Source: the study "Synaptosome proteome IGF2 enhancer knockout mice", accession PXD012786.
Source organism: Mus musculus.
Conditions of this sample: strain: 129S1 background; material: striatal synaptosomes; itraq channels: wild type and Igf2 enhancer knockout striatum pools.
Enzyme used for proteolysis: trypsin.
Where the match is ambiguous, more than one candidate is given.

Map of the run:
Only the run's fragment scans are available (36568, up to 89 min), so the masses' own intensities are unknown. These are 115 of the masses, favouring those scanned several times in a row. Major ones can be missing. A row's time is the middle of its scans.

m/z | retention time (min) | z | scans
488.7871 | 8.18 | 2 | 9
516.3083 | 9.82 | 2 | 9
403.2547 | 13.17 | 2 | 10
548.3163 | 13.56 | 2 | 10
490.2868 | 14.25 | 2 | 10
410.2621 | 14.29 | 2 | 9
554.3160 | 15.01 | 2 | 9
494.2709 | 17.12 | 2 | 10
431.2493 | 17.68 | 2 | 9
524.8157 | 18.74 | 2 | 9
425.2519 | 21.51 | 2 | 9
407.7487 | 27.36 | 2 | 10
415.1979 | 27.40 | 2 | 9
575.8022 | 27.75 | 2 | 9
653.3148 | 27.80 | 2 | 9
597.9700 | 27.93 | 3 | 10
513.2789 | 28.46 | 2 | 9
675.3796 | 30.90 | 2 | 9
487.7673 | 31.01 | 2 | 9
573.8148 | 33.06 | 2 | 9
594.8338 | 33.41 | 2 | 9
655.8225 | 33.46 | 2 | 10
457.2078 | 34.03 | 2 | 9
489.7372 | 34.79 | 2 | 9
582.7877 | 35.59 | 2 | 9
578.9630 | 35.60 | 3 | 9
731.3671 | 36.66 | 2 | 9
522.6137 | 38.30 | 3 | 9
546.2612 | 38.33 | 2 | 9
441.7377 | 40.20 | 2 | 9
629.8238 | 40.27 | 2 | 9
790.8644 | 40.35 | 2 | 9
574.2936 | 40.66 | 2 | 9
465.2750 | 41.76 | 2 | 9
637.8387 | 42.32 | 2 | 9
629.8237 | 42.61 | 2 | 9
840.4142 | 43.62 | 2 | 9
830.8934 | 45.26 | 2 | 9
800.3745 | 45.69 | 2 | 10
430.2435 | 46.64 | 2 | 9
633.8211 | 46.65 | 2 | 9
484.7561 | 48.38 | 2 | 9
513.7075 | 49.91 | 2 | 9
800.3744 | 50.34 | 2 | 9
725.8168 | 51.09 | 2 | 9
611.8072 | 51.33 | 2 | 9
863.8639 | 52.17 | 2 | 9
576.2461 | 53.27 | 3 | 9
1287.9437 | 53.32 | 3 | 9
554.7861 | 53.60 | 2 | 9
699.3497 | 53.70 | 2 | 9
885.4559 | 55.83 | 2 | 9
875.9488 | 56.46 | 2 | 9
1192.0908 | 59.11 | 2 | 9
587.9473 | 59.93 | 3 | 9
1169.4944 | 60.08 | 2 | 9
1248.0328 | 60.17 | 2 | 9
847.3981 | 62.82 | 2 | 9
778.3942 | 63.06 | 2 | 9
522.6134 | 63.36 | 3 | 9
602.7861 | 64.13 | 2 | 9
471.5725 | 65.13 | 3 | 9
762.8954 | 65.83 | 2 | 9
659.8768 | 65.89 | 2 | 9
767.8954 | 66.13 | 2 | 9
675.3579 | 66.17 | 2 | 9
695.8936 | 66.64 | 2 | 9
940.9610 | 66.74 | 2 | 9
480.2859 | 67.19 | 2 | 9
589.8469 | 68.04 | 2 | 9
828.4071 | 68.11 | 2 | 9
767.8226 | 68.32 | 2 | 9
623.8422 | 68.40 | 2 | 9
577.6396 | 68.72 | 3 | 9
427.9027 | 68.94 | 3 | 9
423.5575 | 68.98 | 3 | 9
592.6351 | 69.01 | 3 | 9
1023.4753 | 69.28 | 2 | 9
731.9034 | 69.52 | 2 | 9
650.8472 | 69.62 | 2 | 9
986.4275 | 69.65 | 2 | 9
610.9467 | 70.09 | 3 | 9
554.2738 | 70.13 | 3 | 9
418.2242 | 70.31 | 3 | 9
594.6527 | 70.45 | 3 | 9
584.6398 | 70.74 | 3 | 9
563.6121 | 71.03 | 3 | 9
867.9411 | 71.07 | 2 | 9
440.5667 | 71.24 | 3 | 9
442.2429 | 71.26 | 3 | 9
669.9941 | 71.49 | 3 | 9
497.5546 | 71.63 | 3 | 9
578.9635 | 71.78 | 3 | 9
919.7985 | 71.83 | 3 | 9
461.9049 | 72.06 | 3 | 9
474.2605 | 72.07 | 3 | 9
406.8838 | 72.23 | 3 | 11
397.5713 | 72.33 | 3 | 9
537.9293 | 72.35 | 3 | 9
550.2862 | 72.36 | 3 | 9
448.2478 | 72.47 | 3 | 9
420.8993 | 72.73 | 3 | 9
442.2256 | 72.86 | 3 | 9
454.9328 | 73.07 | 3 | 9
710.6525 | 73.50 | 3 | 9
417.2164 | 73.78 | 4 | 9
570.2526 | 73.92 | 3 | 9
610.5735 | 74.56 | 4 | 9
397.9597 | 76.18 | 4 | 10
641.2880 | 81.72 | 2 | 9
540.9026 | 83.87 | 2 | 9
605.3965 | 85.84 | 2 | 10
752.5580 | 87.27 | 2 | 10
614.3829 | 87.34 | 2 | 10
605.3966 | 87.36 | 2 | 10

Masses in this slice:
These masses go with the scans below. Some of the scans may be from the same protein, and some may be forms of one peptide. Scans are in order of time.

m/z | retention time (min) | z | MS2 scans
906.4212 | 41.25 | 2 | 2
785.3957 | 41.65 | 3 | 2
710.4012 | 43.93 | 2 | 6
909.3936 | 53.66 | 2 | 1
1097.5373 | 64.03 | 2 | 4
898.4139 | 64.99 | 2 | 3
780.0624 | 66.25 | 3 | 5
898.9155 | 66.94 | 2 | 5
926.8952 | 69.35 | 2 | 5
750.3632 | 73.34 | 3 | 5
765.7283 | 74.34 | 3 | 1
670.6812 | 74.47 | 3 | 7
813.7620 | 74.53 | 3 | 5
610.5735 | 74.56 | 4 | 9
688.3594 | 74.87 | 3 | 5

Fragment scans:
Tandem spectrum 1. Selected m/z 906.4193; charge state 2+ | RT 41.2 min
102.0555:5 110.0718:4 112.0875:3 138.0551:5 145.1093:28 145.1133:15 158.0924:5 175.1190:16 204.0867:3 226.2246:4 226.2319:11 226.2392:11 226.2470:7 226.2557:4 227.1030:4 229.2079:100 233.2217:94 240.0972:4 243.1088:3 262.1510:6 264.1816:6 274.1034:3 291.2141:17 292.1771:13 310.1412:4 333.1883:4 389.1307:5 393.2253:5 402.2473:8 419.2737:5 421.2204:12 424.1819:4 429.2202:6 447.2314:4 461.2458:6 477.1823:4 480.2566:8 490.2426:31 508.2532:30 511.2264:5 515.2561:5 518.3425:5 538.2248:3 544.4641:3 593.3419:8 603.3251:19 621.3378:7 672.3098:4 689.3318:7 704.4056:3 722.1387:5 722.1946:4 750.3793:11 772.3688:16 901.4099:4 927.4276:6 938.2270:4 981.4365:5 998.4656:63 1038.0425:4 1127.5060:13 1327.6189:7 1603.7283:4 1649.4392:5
Peak labels:
  102.0555 imm. E
  112.0875 imm. R-NH3
  145.1093 intact tag
  158.0924 y1-NH3
  175.1190 y1
  262.1510 y2
  264.1816 a1
  292.1771 b1
  333.1883 y3
  393.2253 a2
  421.2204 b2
  461.2458 y4
  480.2566 a3
  490.2426 b3-H2O
  508.2532 b3
  593.3419 a4
  603.3251 b4-H2O
  621.3378 b4
  672.3098 y6-NH3
  689.3318 y6
  750.3793 b5
  772.3688 y7-CH4SO
  901.4099 y8-CH4SO
  998.4656 y9-CH4SO
  1127.5060 y10-CH4SO
  1327.6189 y12-CH4SO
Ranked matches:
#1 (itraq4)-FESLEPEM(ox)NNQASR - 0.98
Protein: Spectrin beta chain, non-erythrocytic 1 (Sptbn1, Q62261)

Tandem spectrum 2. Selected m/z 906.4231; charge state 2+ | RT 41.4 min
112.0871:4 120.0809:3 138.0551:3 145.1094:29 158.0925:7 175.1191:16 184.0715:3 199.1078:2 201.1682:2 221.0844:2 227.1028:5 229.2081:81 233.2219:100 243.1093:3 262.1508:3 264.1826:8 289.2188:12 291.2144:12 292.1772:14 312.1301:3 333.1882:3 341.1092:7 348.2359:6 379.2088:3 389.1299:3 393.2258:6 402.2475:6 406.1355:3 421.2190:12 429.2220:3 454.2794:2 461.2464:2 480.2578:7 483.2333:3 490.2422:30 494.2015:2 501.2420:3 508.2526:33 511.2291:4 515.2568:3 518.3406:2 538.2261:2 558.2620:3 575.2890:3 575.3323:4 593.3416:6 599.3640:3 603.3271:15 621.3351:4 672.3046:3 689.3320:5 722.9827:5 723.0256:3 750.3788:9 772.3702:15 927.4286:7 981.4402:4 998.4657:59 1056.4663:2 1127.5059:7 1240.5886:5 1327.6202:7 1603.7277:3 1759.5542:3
The same precursor as scan 1 and at about the same time. The peaks in common include scan 1's b3, b4, b5, y1, y2, y3, y4 and y6.
Peak labels:
  112.0871 imm. R-NH3
  120.0809 imm. F
  145.1094 intact tag
  158.0925 y1-NH3
  175.1191 y1
  262.1508 y2
  264.1826 a1
  292.1772 b1
  333.1882 y3
  393.2258 a2
  421.2190 b2
  461.2464 y4
  480.2578 a3
  490.2422 b3-H2O
  508.2526 b3
  558.2620 y5-NH3
  575.2890 y5
  593.3416 a4
  603.3271 b4-H2O
  621.3351 b4
  672.3046 y6-NH3
  689.3320 y6
  750.3788 b5
  772.3702 y7-CH4SO
  998.4657 y9-CH4SO
  1127.5059 y10-CH4SO
  1240.5886 y11-CH4SO
  1327.6202 y12-CH4SO
Ranked matches:
#1 (itraq4)-FESLEPEM(ox)NNQASR - 0.98
Protein: Spectrin beta chain, non-erythrocytic 1 (Sptbn1, Q62261)

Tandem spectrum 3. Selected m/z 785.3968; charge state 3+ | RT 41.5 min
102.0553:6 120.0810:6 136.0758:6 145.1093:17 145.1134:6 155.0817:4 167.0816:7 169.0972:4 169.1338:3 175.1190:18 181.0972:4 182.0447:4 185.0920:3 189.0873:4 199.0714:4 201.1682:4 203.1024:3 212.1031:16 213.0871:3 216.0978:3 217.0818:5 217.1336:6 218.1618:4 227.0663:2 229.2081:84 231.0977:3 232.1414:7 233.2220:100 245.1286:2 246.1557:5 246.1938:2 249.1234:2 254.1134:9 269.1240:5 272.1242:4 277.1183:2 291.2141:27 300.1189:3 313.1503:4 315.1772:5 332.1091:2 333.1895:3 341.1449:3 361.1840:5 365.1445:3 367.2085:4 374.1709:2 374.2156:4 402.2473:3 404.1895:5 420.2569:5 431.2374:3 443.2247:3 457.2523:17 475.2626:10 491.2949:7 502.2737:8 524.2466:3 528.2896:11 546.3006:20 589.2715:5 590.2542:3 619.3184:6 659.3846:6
Peak labels:
  102.0553 imm. E
  145.1093 intact tag
  218.1618 a1
  246.1557 b1
  291.2141 y1
  313.1503 internal PNT
  332.1091 internal SED
  374.2156 b2
  402.2473 y2-H2O
  420.2569 y2
  457.2523 b3-H2O
  475.2626 b3
  491.2949 y3
  528.2896 b4-H2O
  546.3006 b4
  659.3846 b5
Ranked matches:
#1 (itraq4)-TQTAIASEDM(ox)PNTLTEAEK(itraq4) - 0.90
Protein: Spectrin beta chain, non-erythrocytic 1 (Sptbn1, Q62261)

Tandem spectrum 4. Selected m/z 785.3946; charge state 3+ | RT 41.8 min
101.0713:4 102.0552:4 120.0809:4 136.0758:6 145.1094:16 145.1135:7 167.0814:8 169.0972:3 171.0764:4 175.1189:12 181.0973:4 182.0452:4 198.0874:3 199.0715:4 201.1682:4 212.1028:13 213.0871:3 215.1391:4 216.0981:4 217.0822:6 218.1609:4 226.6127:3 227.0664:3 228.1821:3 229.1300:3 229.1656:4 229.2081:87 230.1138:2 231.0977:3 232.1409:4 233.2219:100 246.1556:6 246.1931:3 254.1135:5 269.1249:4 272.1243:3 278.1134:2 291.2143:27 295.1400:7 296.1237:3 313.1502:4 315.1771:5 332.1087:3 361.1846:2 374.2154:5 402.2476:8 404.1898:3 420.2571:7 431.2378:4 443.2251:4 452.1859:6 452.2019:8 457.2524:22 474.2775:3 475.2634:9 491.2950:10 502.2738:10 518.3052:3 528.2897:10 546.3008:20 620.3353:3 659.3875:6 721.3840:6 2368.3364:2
Same precursor as scan 3 and at about the same time. Shared peaks include scan 3's b1, b2, b3, b4, b5, y1, y2 and y3.
Peak labels:
  101.0713 imm. Q
  102.0552 imm. E
  145.1094 intact tag
  218.1609 a1
  246.1556 b1
  291.2143 y1
  295.1400 internal PNT-H2O
  313.1502 internal PNT
  332.1087 internal SED
  374.2154 b2
  402.2476 y2-H2O
  420.2571 y2
  457.2524 b3-H2O
  475.2634 b3
  491.2950 y3
  518.3052 a4
  528.2897 b4-H2O
  546.3008 b4
  620.3353 y4
  659.3875 b5
  721.3840 y5
Ranked matches:
#1 (itraq4)-TQTAIASEDM(ox)PNTLTEAEK(itraq4) - 0.98
Protein: Spectrin beta chain, non-erythrocytic 1 (Sptbn1, Q62261)

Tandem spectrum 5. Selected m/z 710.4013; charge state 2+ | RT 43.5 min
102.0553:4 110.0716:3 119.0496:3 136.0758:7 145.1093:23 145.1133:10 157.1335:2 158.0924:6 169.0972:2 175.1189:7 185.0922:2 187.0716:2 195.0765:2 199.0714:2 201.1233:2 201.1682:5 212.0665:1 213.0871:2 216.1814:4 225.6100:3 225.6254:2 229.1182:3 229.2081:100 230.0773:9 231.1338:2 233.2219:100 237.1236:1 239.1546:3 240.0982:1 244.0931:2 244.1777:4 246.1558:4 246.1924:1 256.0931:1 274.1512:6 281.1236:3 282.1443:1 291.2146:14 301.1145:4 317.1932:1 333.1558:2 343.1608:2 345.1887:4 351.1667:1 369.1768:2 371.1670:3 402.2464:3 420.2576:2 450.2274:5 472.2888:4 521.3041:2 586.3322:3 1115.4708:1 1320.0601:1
Peak labels:
  102.0553 imm. E
  145.1093 intact tag
  216.1814 a1
  244.1777 b1
  291.2146 y1
  402.2464 y2-H2O
  420.2576 y2
  472.2888 b3
  521.3041 y3
  586.3322 b4
Ranked matches:
#1 (itraq4)-VLDNAIETEK(itraq4) - 0.90
Protein: Spectrin beta chain, non-erythrocytic 1 (Sptbn1, Q62261)

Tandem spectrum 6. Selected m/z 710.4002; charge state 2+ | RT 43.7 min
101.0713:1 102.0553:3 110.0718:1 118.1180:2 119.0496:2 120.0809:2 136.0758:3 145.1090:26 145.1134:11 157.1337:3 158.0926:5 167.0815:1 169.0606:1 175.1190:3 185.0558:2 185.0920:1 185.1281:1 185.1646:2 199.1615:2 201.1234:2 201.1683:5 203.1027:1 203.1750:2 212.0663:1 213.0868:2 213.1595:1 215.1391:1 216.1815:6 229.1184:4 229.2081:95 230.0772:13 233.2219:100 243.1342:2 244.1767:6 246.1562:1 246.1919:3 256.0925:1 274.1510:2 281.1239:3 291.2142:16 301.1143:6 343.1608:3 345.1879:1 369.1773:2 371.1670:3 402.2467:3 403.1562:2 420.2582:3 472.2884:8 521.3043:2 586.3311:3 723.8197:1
The same precursor as scan 5 and at about the same time. Recurring here: that scan's b1, b3, b4, y1, y2 and y3.
Peak labels:
  102.0553 imm. E
  145.1090 intact tag
  216.1815 a1
  244.1767 b1
  291.2142 y1
  402.2467 y2-H2O
  420.2582 y2
  472.2884 b3
  521.3043 y3
  586.3311 b4
Ranked matches:
#1 (itraq4)-VLDNAIETEK(itraq4) - 0.90
Protein: Spectrin beta chain, non-erythrocytic 1 (Sptbn1, Q62261)

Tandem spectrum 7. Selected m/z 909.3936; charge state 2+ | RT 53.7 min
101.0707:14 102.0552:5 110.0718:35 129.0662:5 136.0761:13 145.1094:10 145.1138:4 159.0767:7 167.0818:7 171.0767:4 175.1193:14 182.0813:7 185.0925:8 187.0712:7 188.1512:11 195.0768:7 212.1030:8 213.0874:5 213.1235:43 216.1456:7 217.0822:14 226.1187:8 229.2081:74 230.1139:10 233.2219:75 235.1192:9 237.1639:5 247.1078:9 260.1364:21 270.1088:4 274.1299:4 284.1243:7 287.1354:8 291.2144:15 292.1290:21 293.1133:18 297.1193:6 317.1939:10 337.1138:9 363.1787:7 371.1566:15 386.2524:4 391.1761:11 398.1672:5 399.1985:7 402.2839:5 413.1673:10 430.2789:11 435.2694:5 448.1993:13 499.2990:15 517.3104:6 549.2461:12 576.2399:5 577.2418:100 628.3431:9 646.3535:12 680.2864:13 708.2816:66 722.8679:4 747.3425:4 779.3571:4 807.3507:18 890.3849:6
Peak labels:
  101.0707 imm. Q
  102.0552 imm. E
  136.0761 imm. Y
  145.1094 intact tag
  182.0813 y1
  260.1364 b1
  287.1354 internal TQG
  292.1290 y2-H2O
  293.1133 y2-NH3
  363.1787 a2
  391.1761 b2
  448.1993 b3
  549.2461 a4
  577.2418 b4
  680.2864 a5
  708.2816 b5
  779.3571 a6
  807.3507 b6
  890.3849 b7-H2O
Ranked matches:
#1 (itraq4)-DMGEMVTQGQTDAQY - 0.99
Protein: Spectrin beta chain, non-erythrocytic 1 (Sptbn1, Q62261)

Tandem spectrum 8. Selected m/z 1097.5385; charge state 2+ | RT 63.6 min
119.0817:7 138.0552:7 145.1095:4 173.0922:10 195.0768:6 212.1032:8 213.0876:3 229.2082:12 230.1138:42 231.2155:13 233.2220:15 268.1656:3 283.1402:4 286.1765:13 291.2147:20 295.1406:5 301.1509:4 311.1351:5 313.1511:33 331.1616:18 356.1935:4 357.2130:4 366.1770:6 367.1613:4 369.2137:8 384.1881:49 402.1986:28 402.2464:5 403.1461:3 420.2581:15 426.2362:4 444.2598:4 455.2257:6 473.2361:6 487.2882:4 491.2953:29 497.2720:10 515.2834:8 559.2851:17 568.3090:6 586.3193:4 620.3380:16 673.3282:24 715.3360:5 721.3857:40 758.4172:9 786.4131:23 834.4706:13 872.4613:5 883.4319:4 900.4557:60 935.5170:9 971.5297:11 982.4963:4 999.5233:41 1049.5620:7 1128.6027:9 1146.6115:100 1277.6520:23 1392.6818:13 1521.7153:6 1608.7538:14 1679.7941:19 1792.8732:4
Compared with scan 4, the neutral mass is about 160.10 Da lighter. Recurring here: scan 4's y1, y2, y3, y4 and y5.
Peak labels:
  145.1095 intact tag
  173.0922 internal TA
  212.1032 b2-H2O
  213.0876 b2-NH3
  230.1138 b2
  268.1656 internal TAI-H2O
  283.1402 internal QTA-H2O
  286.1765 internal TAI
  291.2147 y1
  301.1509 internal QTA
  313.1511 b3-H2O
  331.1616 b3
  357.2130 internal TAIA
  384.1881 b4-H2O
  402.1986 b4
  402.2464 y2-H2O
  403.1461 internal ASED
  420.2581 y2
  426.2362 internal PNTL
  487.2882 a5
  491.2953 y3
  497.2720 b5-H2O
  515.2834 b5
  568.3090 b6-H2O
  586.3193 b6
  620.3380 y4
  721.3857 y5
  834.4706 y6
  935.5170 y7
  1049.5620 y8
  1128.6027 y9-H2O
  1146.6115 y9
  1277.6520 y10
  1392.6818 y11
  1521.7153 y12
  1608.7538 y13
  1679.7941 y14
  1792.8732 y15
Ranked matches:
#1 TQTAIASEDMPNTLTEAEK(itraq4) - 0.99
Protein: Spectrin beta chain, non-erythrocytic 1 (Sptbn1, Q62261)

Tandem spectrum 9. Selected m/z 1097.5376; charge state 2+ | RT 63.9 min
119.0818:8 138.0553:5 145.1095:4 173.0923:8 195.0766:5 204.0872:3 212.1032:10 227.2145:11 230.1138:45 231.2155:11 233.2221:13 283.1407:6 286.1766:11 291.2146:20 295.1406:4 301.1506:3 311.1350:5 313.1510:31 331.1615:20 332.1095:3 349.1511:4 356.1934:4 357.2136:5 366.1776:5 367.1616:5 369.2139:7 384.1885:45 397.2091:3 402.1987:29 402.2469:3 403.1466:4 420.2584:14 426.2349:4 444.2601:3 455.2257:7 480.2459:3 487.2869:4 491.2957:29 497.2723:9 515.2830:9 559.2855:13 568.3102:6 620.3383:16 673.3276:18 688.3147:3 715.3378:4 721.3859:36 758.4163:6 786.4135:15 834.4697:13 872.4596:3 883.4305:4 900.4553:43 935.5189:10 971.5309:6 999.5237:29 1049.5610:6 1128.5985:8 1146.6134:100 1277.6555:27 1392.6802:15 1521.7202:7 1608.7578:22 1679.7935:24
Same precursor as scan 8 and at about the same time. Recurring here: that scan's y7, y8, y9, y10, y11, y12, y13 and y14.
Peak labels:
  145.1095 intact tag
  173.0923 internal TA
  212.1032 b2-H2O
  230.1138 b2
  283.1407 internal QTA-H2O
  286.1766 internal TAI
  291.2146 y1
  301.1506 internal QTA
  313.1510 b3-H2O
  331.1615 b3
  332.1095 internal SED
  357.2136 internal TAIA
  384.1885 b4-H2O
  402.1987 b4
  402.2469 y2-H2O
  403.1466 internal ASED
  420.2584 y2
  426.2349 internal PNTL
  487.2869 a5
  491.2957 y3
  497.2723 b5-H2O
  515.2830 b5
  568.3102 b6-H2O
  620.3383 y4
  721.3859 y5
  834.4697 y6
  935.5189 y7
  1049.5610 y8
  1128.5985 y9-H2O
  1146.6134 y9
  1277.6555 y10
  1392.6802 y11
  1521.7202 y12
  1608.7578 y13
  1679.7935 y14
Ranked matches:
#1 TQTAIASEDMPNTLTEAEK(itraq4) - 0.99
Protein: Spectrin beta chain, non-erythrocytic 1 (Sptbn1, Q62261)

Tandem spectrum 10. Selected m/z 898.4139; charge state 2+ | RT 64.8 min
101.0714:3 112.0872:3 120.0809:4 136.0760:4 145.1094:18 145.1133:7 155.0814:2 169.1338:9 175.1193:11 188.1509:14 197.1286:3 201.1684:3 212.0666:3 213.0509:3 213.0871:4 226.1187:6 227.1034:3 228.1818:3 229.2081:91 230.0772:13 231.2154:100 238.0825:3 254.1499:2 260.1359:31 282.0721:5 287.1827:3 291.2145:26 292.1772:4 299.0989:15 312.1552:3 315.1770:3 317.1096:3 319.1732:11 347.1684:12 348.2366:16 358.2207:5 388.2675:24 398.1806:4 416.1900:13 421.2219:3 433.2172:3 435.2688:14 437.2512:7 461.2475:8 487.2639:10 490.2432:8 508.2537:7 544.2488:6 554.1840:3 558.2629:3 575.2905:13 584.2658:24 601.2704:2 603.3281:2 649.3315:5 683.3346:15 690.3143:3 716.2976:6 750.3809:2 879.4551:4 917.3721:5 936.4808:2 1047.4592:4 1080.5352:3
Compared with scan 1, the neutral mass is about 16.01 Da lighter. Shared peaks include scan 1's b1, b2, b3, b5, y1 and y4.
Peak labels:
  101.0714 imm. Q
  112.0872 imm. R-NH3
  120.0809 imm. F
  145.1094 intact tag
  175.1193 y1
  292.1772 b1
  315.1770 y3-H2O
  421.2219 b2
  461.2475 y4
  490.2432 b3-H2O
  508.2537 b3
  558.2629 y5-NH3
  575.2905 y5
  603.3281 b4-H2O
  750.3809 b5
Ranked matches:
#1 (itraq4)-FESLEPEMNNQASR - 0.75
#2 something else - 0.25
Protein: Spectrin beta chain, non-erythrocytic 1 (Sptbn1, Q62261), if the peptide is right

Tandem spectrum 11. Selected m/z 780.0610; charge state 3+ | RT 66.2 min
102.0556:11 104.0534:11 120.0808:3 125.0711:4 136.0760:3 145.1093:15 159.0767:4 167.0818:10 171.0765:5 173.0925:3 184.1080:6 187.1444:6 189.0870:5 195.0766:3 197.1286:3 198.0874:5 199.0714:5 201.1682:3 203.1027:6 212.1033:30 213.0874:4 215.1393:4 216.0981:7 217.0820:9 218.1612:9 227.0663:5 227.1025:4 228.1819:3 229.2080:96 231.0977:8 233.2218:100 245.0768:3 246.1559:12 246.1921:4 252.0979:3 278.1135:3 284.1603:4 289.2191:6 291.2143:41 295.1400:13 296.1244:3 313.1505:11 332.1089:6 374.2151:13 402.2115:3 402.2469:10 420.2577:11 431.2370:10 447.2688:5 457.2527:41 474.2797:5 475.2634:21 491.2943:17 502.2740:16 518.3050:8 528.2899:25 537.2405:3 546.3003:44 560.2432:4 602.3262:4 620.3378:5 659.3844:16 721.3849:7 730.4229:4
Relative to scan 8, this peptide measures about 144.10 Da heavier. The peaks in common include that scan's y1, y2, y3, y4 and y5. Shifted by that mass: scan 8's b2 to 374.2151, b3 to 475.2634, b4 to 546.3003, b5 to 659.3844, b6 to 730.4229.
Peak labels:
  102.0556 imm. E
  104.0534 imm. M
  145.1093 intact tag
  218.1612 a1
  246.1559 b1
  291.2143 y1
  295.1400 internal PNT-H2O
  313.1505 internal PNT
  332.1089 internal SED
  374.2151 b2
  402.2469 y2-H2O
  420.2577 y2
  447.2688 a3
  457.2527 b3-H2O
  475.2634 b3
  491.2943 y3
  518.3050 a4
  528.2899 b4-H2O
  546.3003 b4
  602.3262 y4-H2O
  620.3378 y4
  659.3844 b5
  721.3849 y5
  730.4229 b6
Ranked matches:
#1 (itraq4)-TQTAIASEDMPNTLTEAEK(itraq4) - 0.99
Protein: Spectrin beta chain, non-erythrocytic 1 (Sptbn1, Q62261)

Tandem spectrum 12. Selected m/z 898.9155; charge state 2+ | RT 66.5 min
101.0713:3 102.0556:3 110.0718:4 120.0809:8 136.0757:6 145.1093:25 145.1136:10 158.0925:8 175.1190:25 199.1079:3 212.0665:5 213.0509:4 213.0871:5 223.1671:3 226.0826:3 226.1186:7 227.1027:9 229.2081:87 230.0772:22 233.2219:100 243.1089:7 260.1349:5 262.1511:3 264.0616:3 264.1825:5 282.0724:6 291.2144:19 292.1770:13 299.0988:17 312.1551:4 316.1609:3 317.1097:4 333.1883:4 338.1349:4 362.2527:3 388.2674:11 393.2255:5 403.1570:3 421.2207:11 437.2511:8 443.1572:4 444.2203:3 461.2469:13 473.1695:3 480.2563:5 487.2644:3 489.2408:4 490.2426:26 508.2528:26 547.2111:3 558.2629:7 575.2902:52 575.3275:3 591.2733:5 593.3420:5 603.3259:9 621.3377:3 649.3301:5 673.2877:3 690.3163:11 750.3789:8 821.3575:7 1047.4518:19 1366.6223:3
Against scan 1, this peptide measures about 15.01 Da lighter. Recurring here: that scan's b2, b3, b4, b5, y1, y2, y3 and y4.
Peak labels:
  101.0713 imm. Q
  102.0556 imm. E
  120.0809 imm. F
  145.1093 intact tag
  158.0925 y1-NH3
  175.1190 y1
  262.1511 y2
  264.1825 a1
  292.1770 b1
  316.1609 y3-NH3
  333.1883 y3
  393.2255 a2
  421.2207 b2
  444.2203 y4-NH3
  461.2469 y4
  473.1695 internal PEMN(deam)
  480.2563 a3
  490.2426 b3-H2O
  508.2528 b3
  558.2629 y5-NH3
  575.2902 y5
  593.3420 a4
  603.3259 b4-H2O
  621.3377 b4
  673.2877 y6-NH3
  690.3163 y6
  750.3789 b5
  821.3575 y7
  1047.4518 y9
Ranked matches:
#1 (itraq4)-FESLEPEMN(deam)NQASR - 0.98
Protein: Spectrin beta chain, non-erythrocytic 1 (Sptbn1, Q62261)

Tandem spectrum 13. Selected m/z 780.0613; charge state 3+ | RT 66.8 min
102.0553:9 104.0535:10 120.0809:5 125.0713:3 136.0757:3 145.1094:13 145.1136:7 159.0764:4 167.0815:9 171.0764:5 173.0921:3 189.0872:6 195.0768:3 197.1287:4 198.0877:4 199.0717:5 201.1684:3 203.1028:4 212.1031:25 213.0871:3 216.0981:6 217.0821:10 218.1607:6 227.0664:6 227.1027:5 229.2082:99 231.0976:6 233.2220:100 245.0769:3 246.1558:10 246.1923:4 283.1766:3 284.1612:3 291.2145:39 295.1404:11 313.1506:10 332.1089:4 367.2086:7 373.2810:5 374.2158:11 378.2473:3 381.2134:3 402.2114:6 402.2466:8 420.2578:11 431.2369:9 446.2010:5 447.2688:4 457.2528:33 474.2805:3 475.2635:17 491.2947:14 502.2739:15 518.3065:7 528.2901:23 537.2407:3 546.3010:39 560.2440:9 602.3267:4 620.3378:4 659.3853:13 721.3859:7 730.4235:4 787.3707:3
Same precursor as scan 11. Shared peaks include scan 11's b4, b5, b6, y1, y2, y3, y4 and y5.
Peak labels:
  102.0553 imm. E
  104.0535 imm. M
  145.1094 intact tag
  218.1607 a1
  246.1558 b1
  291.2145 y1
  295.1404 internal PNT-H2O
  313.1506 internal PNT
  332.1089 internal SED
  374.2158 b2
  402.2466 y2-H2O
  420.2578 y2
  447.2688 a3
  457.2528 b3-H2O
  475.2635 b3
  491.2947 y3
  518.3065 a4
  528.2901 b4-H2O
  546.3010 b4
  602.3267 y4-H2O
  620.3378 y4
  659.3853 b5
  721.3859 y5
  730.4235 b6
Ranked matches:
#1 (itraq4)-TQTAIASEDMPNTLTEAEK(itraq4) - 0.99
Protein: Spectrin beta chain, non-erythrocytic 1 (Sptbn1, Q62261)

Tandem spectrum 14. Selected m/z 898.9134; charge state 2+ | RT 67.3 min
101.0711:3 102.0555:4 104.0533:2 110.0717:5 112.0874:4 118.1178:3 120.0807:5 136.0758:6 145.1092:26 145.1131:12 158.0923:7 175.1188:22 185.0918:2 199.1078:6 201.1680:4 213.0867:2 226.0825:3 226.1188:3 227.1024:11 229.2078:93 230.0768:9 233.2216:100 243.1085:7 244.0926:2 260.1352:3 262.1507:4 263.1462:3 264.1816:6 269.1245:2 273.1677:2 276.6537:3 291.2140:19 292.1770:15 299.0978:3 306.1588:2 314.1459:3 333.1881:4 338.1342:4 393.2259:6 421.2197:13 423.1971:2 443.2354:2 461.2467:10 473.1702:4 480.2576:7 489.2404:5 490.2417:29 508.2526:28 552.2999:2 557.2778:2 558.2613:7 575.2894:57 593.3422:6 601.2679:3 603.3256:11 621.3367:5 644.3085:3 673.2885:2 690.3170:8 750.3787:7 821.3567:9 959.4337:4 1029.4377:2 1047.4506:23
Same precursor as scan 12. The peaks in common include that scan's y1, y2, y3, y4, y5, y6, y7 and y9.
Peak labels:
  101.0711 imm. Q
  102.0555 imm. E
  104.0533 imm. M
  112.0874 imm. R-NH3
  120.0807 imm. F
  145.1092 intact tag
  158.0923 y1-NH3
  175.1188 y1
  199.1078 internal EP-CO
  227.1024 internal EP
  230.0768 internal N(deam)N
  243.1085 internal NQ
  262.1507 y2
  264.1816 a1
  292.1770 b1
  314.1459 internal NQA
  333.1881 y3
  393.2259 a2
  421.2197 b2
  443.2354 y4-H2O
  461.2467 y4
  473.1702 internal PEMN(deam)
  480.2576 a3
  490.2417 b3-H2O
  508.2526 b3
  557.2778 y5-H2O
  558.2613 y5-NH3
  575.2894 y5
  593.3422 a4
  603.3256 b4-H2O
  621.3367 b4
  673.2885 y6-NH3
  690.3170 y6
  750.3787 b5
  821.3567 y7
  1029.4377 y9-H2O
  1047.4506 y9
Ranked matches:
#1 (itraq4)-FESLEPEMN(deam)NQASR - 0.99
Protein: Spectrin beta chain, non-erythrocytic 1 (Sptbn1, Q62261)

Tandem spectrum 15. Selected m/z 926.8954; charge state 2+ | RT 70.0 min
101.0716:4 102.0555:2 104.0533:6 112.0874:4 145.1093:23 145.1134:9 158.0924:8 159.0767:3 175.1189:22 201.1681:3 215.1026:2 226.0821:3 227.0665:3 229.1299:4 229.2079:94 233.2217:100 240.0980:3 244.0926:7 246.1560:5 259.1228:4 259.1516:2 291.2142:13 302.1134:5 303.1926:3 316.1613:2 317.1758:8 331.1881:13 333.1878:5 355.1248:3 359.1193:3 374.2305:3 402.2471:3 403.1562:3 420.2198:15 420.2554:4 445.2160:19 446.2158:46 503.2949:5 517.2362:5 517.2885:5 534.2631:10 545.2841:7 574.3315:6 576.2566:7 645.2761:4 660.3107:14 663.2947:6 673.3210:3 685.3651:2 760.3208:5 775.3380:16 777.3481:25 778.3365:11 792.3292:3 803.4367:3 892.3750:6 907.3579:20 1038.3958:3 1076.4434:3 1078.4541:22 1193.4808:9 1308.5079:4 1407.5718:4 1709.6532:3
Peak labels:
  102.0555 imm. E
  112.0874 imm. R-NH3
  145.1093 intact tag
  158.0924 y1-NH3
  175.1189 y1
  229.1299 y2-NH3
  246.1560 y2
  303.1926 a1
  316.1613 y3-NH3
  331.1881 b1
  333.1878 y3
  359.1193 internal DNE
  420.2198 y4
  446.2158 b2
  517.2362 y5-NH3
  517.2885 a3
  534.2631 y5
  545.2841 b3
  660.3107 b4
  760.3208 y7-NH3
  775.3380 b5
  777.3481 y7
  892.3750 y8
  1076.4434 b7
  1078.4541 y9
  1193.4808 y10
  1308.5079 y11
  1407.5718 y12
Ranked matches:
#1 (itraq4)-WDVDDWDNENSSAR - 0.99
Protein: Spectrin beta chain, non-erythrocytic 1 (Sptbn1, Q62261)

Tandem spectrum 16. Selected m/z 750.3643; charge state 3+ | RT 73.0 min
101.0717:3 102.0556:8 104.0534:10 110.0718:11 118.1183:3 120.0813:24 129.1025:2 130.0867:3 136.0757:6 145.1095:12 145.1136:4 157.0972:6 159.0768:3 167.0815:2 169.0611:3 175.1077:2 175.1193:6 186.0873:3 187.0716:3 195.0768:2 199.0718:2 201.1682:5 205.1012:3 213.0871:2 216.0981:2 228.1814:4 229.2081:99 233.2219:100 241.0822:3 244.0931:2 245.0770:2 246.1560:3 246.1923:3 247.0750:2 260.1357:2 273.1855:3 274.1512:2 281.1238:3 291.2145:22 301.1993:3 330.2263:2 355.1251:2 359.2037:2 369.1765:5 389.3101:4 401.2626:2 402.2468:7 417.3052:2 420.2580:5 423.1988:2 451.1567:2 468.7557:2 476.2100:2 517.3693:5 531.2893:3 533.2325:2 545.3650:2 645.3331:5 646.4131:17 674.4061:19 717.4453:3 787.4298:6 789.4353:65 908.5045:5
Peak labels:
  101.0717 imm. Q
  102.0556 imm. E
  104.0534 imm. M
  120.0813 imm. F
  145.1095 intact tag
  273.1855 b2^2+
  291.2145 y1
  389.3101 a1
  402.2468 y2-H2O
  417.3052 b1
  420.2580 y2
  468.7557 b5^2+
  517.3693 a2
  531.2893 y3-H2O
  545.3650 b2
  645.3331 y4-H2O
  646.4131 a3
  674.4061 b3
  789.4353 b4
Ranked matches:
#1 (itraq4)-K(itraq4)QEDFMTTMDANEEK(itraq4) - 0.99
Protein: Spectrin beta chain, non-erythrocytic 1 (Sptbn1, Q62261)

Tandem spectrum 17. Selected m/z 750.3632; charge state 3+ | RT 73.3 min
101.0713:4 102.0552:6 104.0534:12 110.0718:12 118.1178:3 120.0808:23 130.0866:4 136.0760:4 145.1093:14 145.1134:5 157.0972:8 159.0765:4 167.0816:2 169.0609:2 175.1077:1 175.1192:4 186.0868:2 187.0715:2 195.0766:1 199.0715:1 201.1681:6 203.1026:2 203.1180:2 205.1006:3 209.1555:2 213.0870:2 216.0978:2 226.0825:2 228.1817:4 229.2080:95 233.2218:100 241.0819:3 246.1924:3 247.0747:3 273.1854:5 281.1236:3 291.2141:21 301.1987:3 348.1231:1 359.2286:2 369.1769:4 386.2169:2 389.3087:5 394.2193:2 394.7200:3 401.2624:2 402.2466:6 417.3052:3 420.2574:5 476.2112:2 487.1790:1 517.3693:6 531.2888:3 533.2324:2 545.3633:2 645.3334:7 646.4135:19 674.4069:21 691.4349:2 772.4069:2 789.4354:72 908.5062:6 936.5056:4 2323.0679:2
The same precursor as scan 16 and at about the same time. The peaks in common include that scan's b1, b2, b2^2+, b3, b4, y1 and y2.
Peak labels:
  101.0713 imm. Q
  102.0552 imm. E
  104.0534 imm. M
  120.0808 imm. F
  145.1093 intact tag
  209.1555 b1^2+
  273.1854 b2^2+
  291.2141 y1
  348.1231 internal TMD
  386.2169 b4-H2O^2+
  389.3087 a1
  402.2466 y2-H2O
  417.3052 b1
  420.2574 y2
  517.3693 a2
  531.2888 y3-H2O
  545.3633 b2
  645.3334 y4-H2O
  646.4135 a3
  674.4069 b3
  772.4069 b4-NH3
  789.4354 b4
  908.5062 a5
  936.5056 b5
Ranked matches:
#1 (itraq4)-K(itraq4)QEDFMTTMDANEEK(itraq4) - 0.99
Protein: Spectrin beta chain, non-erythrocytic 1 (Sptbn1, Q62261)

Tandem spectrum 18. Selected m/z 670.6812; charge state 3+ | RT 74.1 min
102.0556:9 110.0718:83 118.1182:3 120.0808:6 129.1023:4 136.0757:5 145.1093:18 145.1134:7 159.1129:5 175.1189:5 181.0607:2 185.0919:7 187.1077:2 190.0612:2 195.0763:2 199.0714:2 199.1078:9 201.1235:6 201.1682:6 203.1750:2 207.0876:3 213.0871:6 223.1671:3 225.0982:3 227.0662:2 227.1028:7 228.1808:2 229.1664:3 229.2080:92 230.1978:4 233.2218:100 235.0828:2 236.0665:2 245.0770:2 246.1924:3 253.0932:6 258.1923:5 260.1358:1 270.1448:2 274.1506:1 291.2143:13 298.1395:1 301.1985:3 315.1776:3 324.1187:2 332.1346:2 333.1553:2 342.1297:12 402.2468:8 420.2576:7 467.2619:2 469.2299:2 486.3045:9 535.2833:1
Peak labels:
  102.0556 imm. E
  110.0718 imm. H
  145.1093 intact tag
  230.1978 a1
  258.1923 b1
  291.2143 y1
  324.1187 internal DPE-H2O
  342.1297 internal DPE
  402.2468 y2-H2O
  420.2576 y2
  486.3045 b3
  535.2833 y3
Ranked matches:
#1 (itraq4)-LLDPEDISVDHPDEK(itraq4) - 0.25
#2 something else - 0.75
Protein: Spectrin beta chain, non-erythrocytic 1 (Sptbn1, Q62261), if the peptide is right

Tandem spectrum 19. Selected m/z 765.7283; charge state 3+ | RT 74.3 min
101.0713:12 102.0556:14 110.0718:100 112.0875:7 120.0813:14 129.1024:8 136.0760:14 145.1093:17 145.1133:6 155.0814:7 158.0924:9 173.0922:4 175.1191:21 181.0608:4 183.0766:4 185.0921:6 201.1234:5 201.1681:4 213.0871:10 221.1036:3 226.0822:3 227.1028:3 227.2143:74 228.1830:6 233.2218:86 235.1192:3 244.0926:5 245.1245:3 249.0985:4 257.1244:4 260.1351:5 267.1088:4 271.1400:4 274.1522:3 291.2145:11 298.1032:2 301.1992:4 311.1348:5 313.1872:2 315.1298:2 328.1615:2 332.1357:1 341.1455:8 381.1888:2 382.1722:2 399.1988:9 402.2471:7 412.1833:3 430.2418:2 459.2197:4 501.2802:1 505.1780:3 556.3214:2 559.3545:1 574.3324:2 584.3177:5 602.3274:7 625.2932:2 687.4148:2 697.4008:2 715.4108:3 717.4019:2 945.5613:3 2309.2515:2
Peak labels:
  101.0713 imm. Q
  102.0556 a1
  110.0718 imm. H
  112.0875 imm. R-NH3
  145.1093 intact tag
  158.0924 y1-NH3
  173.0922 a2
  175.1191 y1
  183.0766 b2-H2O
  245.1245 y2-NH3
  271.1400 internal AQA
  313.1872 internal QAI
  315.1298 internal DQA
  328.1615 internal QAQ
  341.1455 internal PDQ
  399.1988 internal QAQA
  412.1833 internal PDQA
  559.3545 y5
  574.3324 a4
  584.3177 b4-H2O
  602.3274 b4
  687.4148 y6
  697.4008 b5-H2O
  715.4108 b5
Ranked matches:
#1 EAEK(itraq4)LESEHPDQAQAILSR - 0.90
Protein: Spectrin beta chain, non-erythrocytic 1 (Sptbn1, Q62261)

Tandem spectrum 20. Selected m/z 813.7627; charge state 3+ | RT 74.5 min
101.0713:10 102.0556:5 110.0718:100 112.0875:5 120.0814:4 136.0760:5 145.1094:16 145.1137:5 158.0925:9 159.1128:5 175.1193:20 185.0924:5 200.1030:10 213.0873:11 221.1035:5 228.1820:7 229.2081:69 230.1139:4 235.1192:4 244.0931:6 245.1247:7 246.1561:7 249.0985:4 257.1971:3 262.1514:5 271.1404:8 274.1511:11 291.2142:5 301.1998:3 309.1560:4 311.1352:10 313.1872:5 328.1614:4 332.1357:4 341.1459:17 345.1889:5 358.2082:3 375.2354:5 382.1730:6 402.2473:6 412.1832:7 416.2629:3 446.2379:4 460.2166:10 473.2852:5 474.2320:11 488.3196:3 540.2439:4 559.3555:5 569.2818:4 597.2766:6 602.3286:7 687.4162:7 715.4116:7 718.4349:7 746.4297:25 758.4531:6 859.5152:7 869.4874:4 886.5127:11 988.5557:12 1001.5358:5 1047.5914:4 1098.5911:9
Compared with scan 19, this peptide measures about 144.10 Da heavier. The peaks in common include scan 19's y1, y5 and y6. Shifted by that mass: that scan's b4 to 746.4297, b5 to 859.5152.
Peak labels:
  101.0713 imm. Q
  102.0556 imm. E
  110.0718 imm. H
  112.0875 imm. R-NH3
  145.1094 intact tag
  158.0925 y1-NH3
  175.1193 y1
  185.0924 internal PD-CO
  200.1030 internal QA
  213.0873 internal PD
  235.1192 internal HP
  244.0931 internal DQ
  245.1247 y2-NH3
  246.1561 a1
  262.1514 y2
  271.1404 internal AQA
  274.1511 b1
  313.1872 internal QAI
  328.1614 internal QAQ
  341.1459 internal PDQ
  345.1889 b2
  358.2082 y3-NH3
  375.2354 y3
  402.2473 internal EK(itraq4)
  412.1832 internal PDQA
  446.2379 a3
  473.2852 internal AEK(itraq4)
  474.2320 b3
  488.3196 y4
  540.2439 internal PDQAQ
  559.3555 y5
  687.4162 y6
  718.4349 a4
  746.4297 b4
  758.4531 y7
  859.5152 b5
  869.4874 y8-NH3
  886.5127 y8
  988.5557 b6
  1001.5358 y9
  1098.5911 y10
Ranked matches:
#1 (itraq4)-EAEK(itraq4)LESEHPDQAQAILSR - 0.99
Protein: Spectrin beta chain, non-erythrocytic 1 (Sptbn1, Q62261)

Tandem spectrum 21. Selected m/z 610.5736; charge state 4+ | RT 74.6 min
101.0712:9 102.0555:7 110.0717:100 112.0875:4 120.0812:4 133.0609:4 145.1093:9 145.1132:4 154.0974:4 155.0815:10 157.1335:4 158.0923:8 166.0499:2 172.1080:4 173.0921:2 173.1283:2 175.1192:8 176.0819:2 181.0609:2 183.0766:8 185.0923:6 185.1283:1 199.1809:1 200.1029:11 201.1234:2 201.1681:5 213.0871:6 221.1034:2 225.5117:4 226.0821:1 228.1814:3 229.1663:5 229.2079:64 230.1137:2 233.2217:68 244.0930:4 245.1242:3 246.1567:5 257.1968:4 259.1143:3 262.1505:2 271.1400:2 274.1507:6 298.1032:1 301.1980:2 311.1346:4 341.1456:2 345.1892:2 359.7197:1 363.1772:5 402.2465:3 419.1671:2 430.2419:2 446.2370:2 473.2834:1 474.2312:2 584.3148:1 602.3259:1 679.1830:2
The same neutral mass as scan 20, in a different charge state and at about the same time. The peaks in common include that scan's b1, b2, b3, y1 and y2.
Peak labels:
  101.0712 imm. Q
  102.0555 imm. E
  110.0717 imm. H
  112.0875 imm. R-NH3
  145.1093 intact tag
  158.0923 y1-NH3
  175.1192 y1
  245.1242 y2-NH3
  246.1567 a1
  262.1505 y2
  271.1400 internal AQA
  274.1507 b1
  341.1456 internal PDQ
  345.1892 b2
  446.2370 a3
  473.2834 internal AEK(itraq4)
  474.2312 b3
Ranked matches:
#1 (itraq4)-EAEK(itraq4)LESEHPDQAQAILSR - 0.90
Protein: Spectrin beta chain, non-erythrocytic 1 (Sptbn1, Q62261)

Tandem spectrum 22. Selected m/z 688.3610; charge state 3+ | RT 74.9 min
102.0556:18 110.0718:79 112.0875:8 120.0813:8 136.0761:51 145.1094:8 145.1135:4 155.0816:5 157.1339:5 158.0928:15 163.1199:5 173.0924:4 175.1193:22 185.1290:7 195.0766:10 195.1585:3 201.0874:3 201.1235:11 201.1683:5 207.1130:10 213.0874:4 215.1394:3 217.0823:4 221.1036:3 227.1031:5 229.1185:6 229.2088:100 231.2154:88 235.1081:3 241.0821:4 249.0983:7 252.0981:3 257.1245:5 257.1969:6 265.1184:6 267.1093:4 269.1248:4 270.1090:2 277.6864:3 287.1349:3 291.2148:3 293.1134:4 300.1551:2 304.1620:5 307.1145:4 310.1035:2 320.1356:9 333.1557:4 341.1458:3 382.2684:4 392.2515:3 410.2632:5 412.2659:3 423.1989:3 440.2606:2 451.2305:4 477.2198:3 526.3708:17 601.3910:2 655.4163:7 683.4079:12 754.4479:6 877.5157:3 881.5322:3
Peak labels:
  102.0556 imm. E
  110.0718 imm. H
  112.0875 imm. R-NH3
  136.0761 imm. Y
  145.1094 intact tag
  158.0928 y1-NH3
  175.1193 y1
  277.6864 b2^2+
  287.1349 y2-NH3
  300.1551 internal DIA
  304.1620 y2
  451.2305 internal HEAI
  526.3708 a2
  655.4163 a3
  683.4079 b3
  754.4479 b4
Ranked matches:
#1 (itraq4)-K(itraq4)HEAIETDIAAYEER - 0.90
Protein: Spectrin beta chain, non-erythrocytic 1 (Sptbn1, Q62261)

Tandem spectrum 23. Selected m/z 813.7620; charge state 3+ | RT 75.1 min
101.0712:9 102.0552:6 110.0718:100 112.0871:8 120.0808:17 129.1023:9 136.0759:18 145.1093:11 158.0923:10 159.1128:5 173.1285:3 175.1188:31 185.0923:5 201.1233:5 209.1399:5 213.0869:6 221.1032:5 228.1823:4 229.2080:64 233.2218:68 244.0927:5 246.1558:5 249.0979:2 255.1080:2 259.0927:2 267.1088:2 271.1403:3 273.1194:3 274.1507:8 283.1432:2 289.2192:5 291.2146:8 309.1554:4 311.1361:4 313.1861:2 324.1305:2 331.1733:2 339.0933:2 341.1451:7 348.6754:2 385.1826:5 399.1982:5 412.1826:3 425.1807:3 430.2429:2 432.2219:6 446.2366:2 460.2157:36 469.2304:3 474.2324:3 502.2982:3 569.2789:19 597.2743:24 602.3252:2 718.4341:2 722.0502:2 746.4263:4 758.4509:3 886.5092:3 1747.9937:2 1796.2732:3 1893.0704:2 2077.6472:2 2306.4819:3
The same neutral mass as scan 21, in a different charge state. Recurring here: that scan's b1, b3 and y1.
Peak labels:
  101.0712 imm. Q
  102.0552 imm. E
  110.0718 imm. H
  112.0871 imm. R-NH3
  145.1093 intact tag
  158.0923 y1-NH3
  175.1188 y1
  246.1558 a1
  271.1403 internal AQA
  274.1507 b1
  313.1861 internal QAI
  341.1451 internal PDQ
  399.1982 internal QAQA
  412.1826 internal PDQA
  446.2366 a3
  474.2324 b3
  718.4341 a4
  746.4263 b4
  758.4509 y7
  886.5092 y8
Ranked matches:
#1 (itraq4)-EAEK(itraq4)LESEHPDQAQAILSR - 0.90
Protein: Spectrin beta chain, non-erythrocytic 1 (Sptbn1, Q62261)

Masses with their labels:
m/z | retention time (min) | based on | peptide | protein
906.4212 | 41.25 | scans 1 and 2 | (itraq4)-FESLEPEM(ox)NNQASR | Sptbn1
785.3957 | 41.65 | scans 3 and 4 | (itraq4)-TQTAIASEDM(ox)PNTLTEAEK(itraq4) | Sptbn1
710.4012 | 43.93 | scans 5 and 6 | (itraq4)-VLDNAIETEK(itraq4) | Sptbn1
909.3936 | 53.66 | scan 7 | (itraq4)-DMGEMVTQGQTDAQY | Sptbn1
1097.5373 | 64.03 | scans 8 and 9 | TQTAIASEDMPNTLTEAEK(itraq4) | Sptbn1
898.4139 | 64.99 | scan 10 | (itraq4)-FESLEPEMNNQASR (uncertain) | Sptbn1, if the peptide is right
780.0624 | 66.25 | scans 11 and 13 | (itraq4)-TQTAIASEDMPNTLTEAEK(itraq4) | Sptbn1
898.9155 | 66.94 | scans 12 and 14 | (itraq4)-FESLEPEMN(deam)NQASR | Sptbn1
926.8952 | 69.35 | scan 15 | (itraq4)-WDVDDWDNENSSAR | Sptbn1
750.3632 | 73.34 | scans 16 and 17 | (itraq4)-K(itraq4)QEDFMTTMDANEEK(itraq4) | Sptbn1
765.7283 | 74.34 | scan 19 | EAEK(itraq4)LESEHPDQAQAILSR | Sptbn1
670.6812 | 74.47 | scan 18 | (itraq4)-LLDPEDISVDHPDEK(itraq4) (only a guess) | Sptbn1, if the peptide is right
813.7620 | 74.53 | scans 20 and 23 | (itraq4)-EAEK(itraq4)LESEHPDQAQAILSR | Sptbn1
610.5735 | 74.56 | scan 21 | (itraq4)-EAEK(itraq4)LESEHPDQAQAILSR | Sptbn1
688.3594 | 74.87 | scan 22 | (itraq4)-K(itraq4)HEAIETDIAAYEER | Sptbn1

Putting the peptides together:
- Scans 1, 2, 3, 4, 5, 6, 7, 8, 9, 11, 12, 13, 14, 15, 16, 17, 19, 20, 21, 22 and 23: 8 peptides of Spectrin beta chain, non-erythrocytic 1 (Sptbn1, Q62261). These scans cover residues 25-38, 293-302, 463-477, 891-904, 1018-1036, 1081-1099, 1123-1137 and 1210-1224 of its 2363 residues. Scans 10 and 18 may belong here too.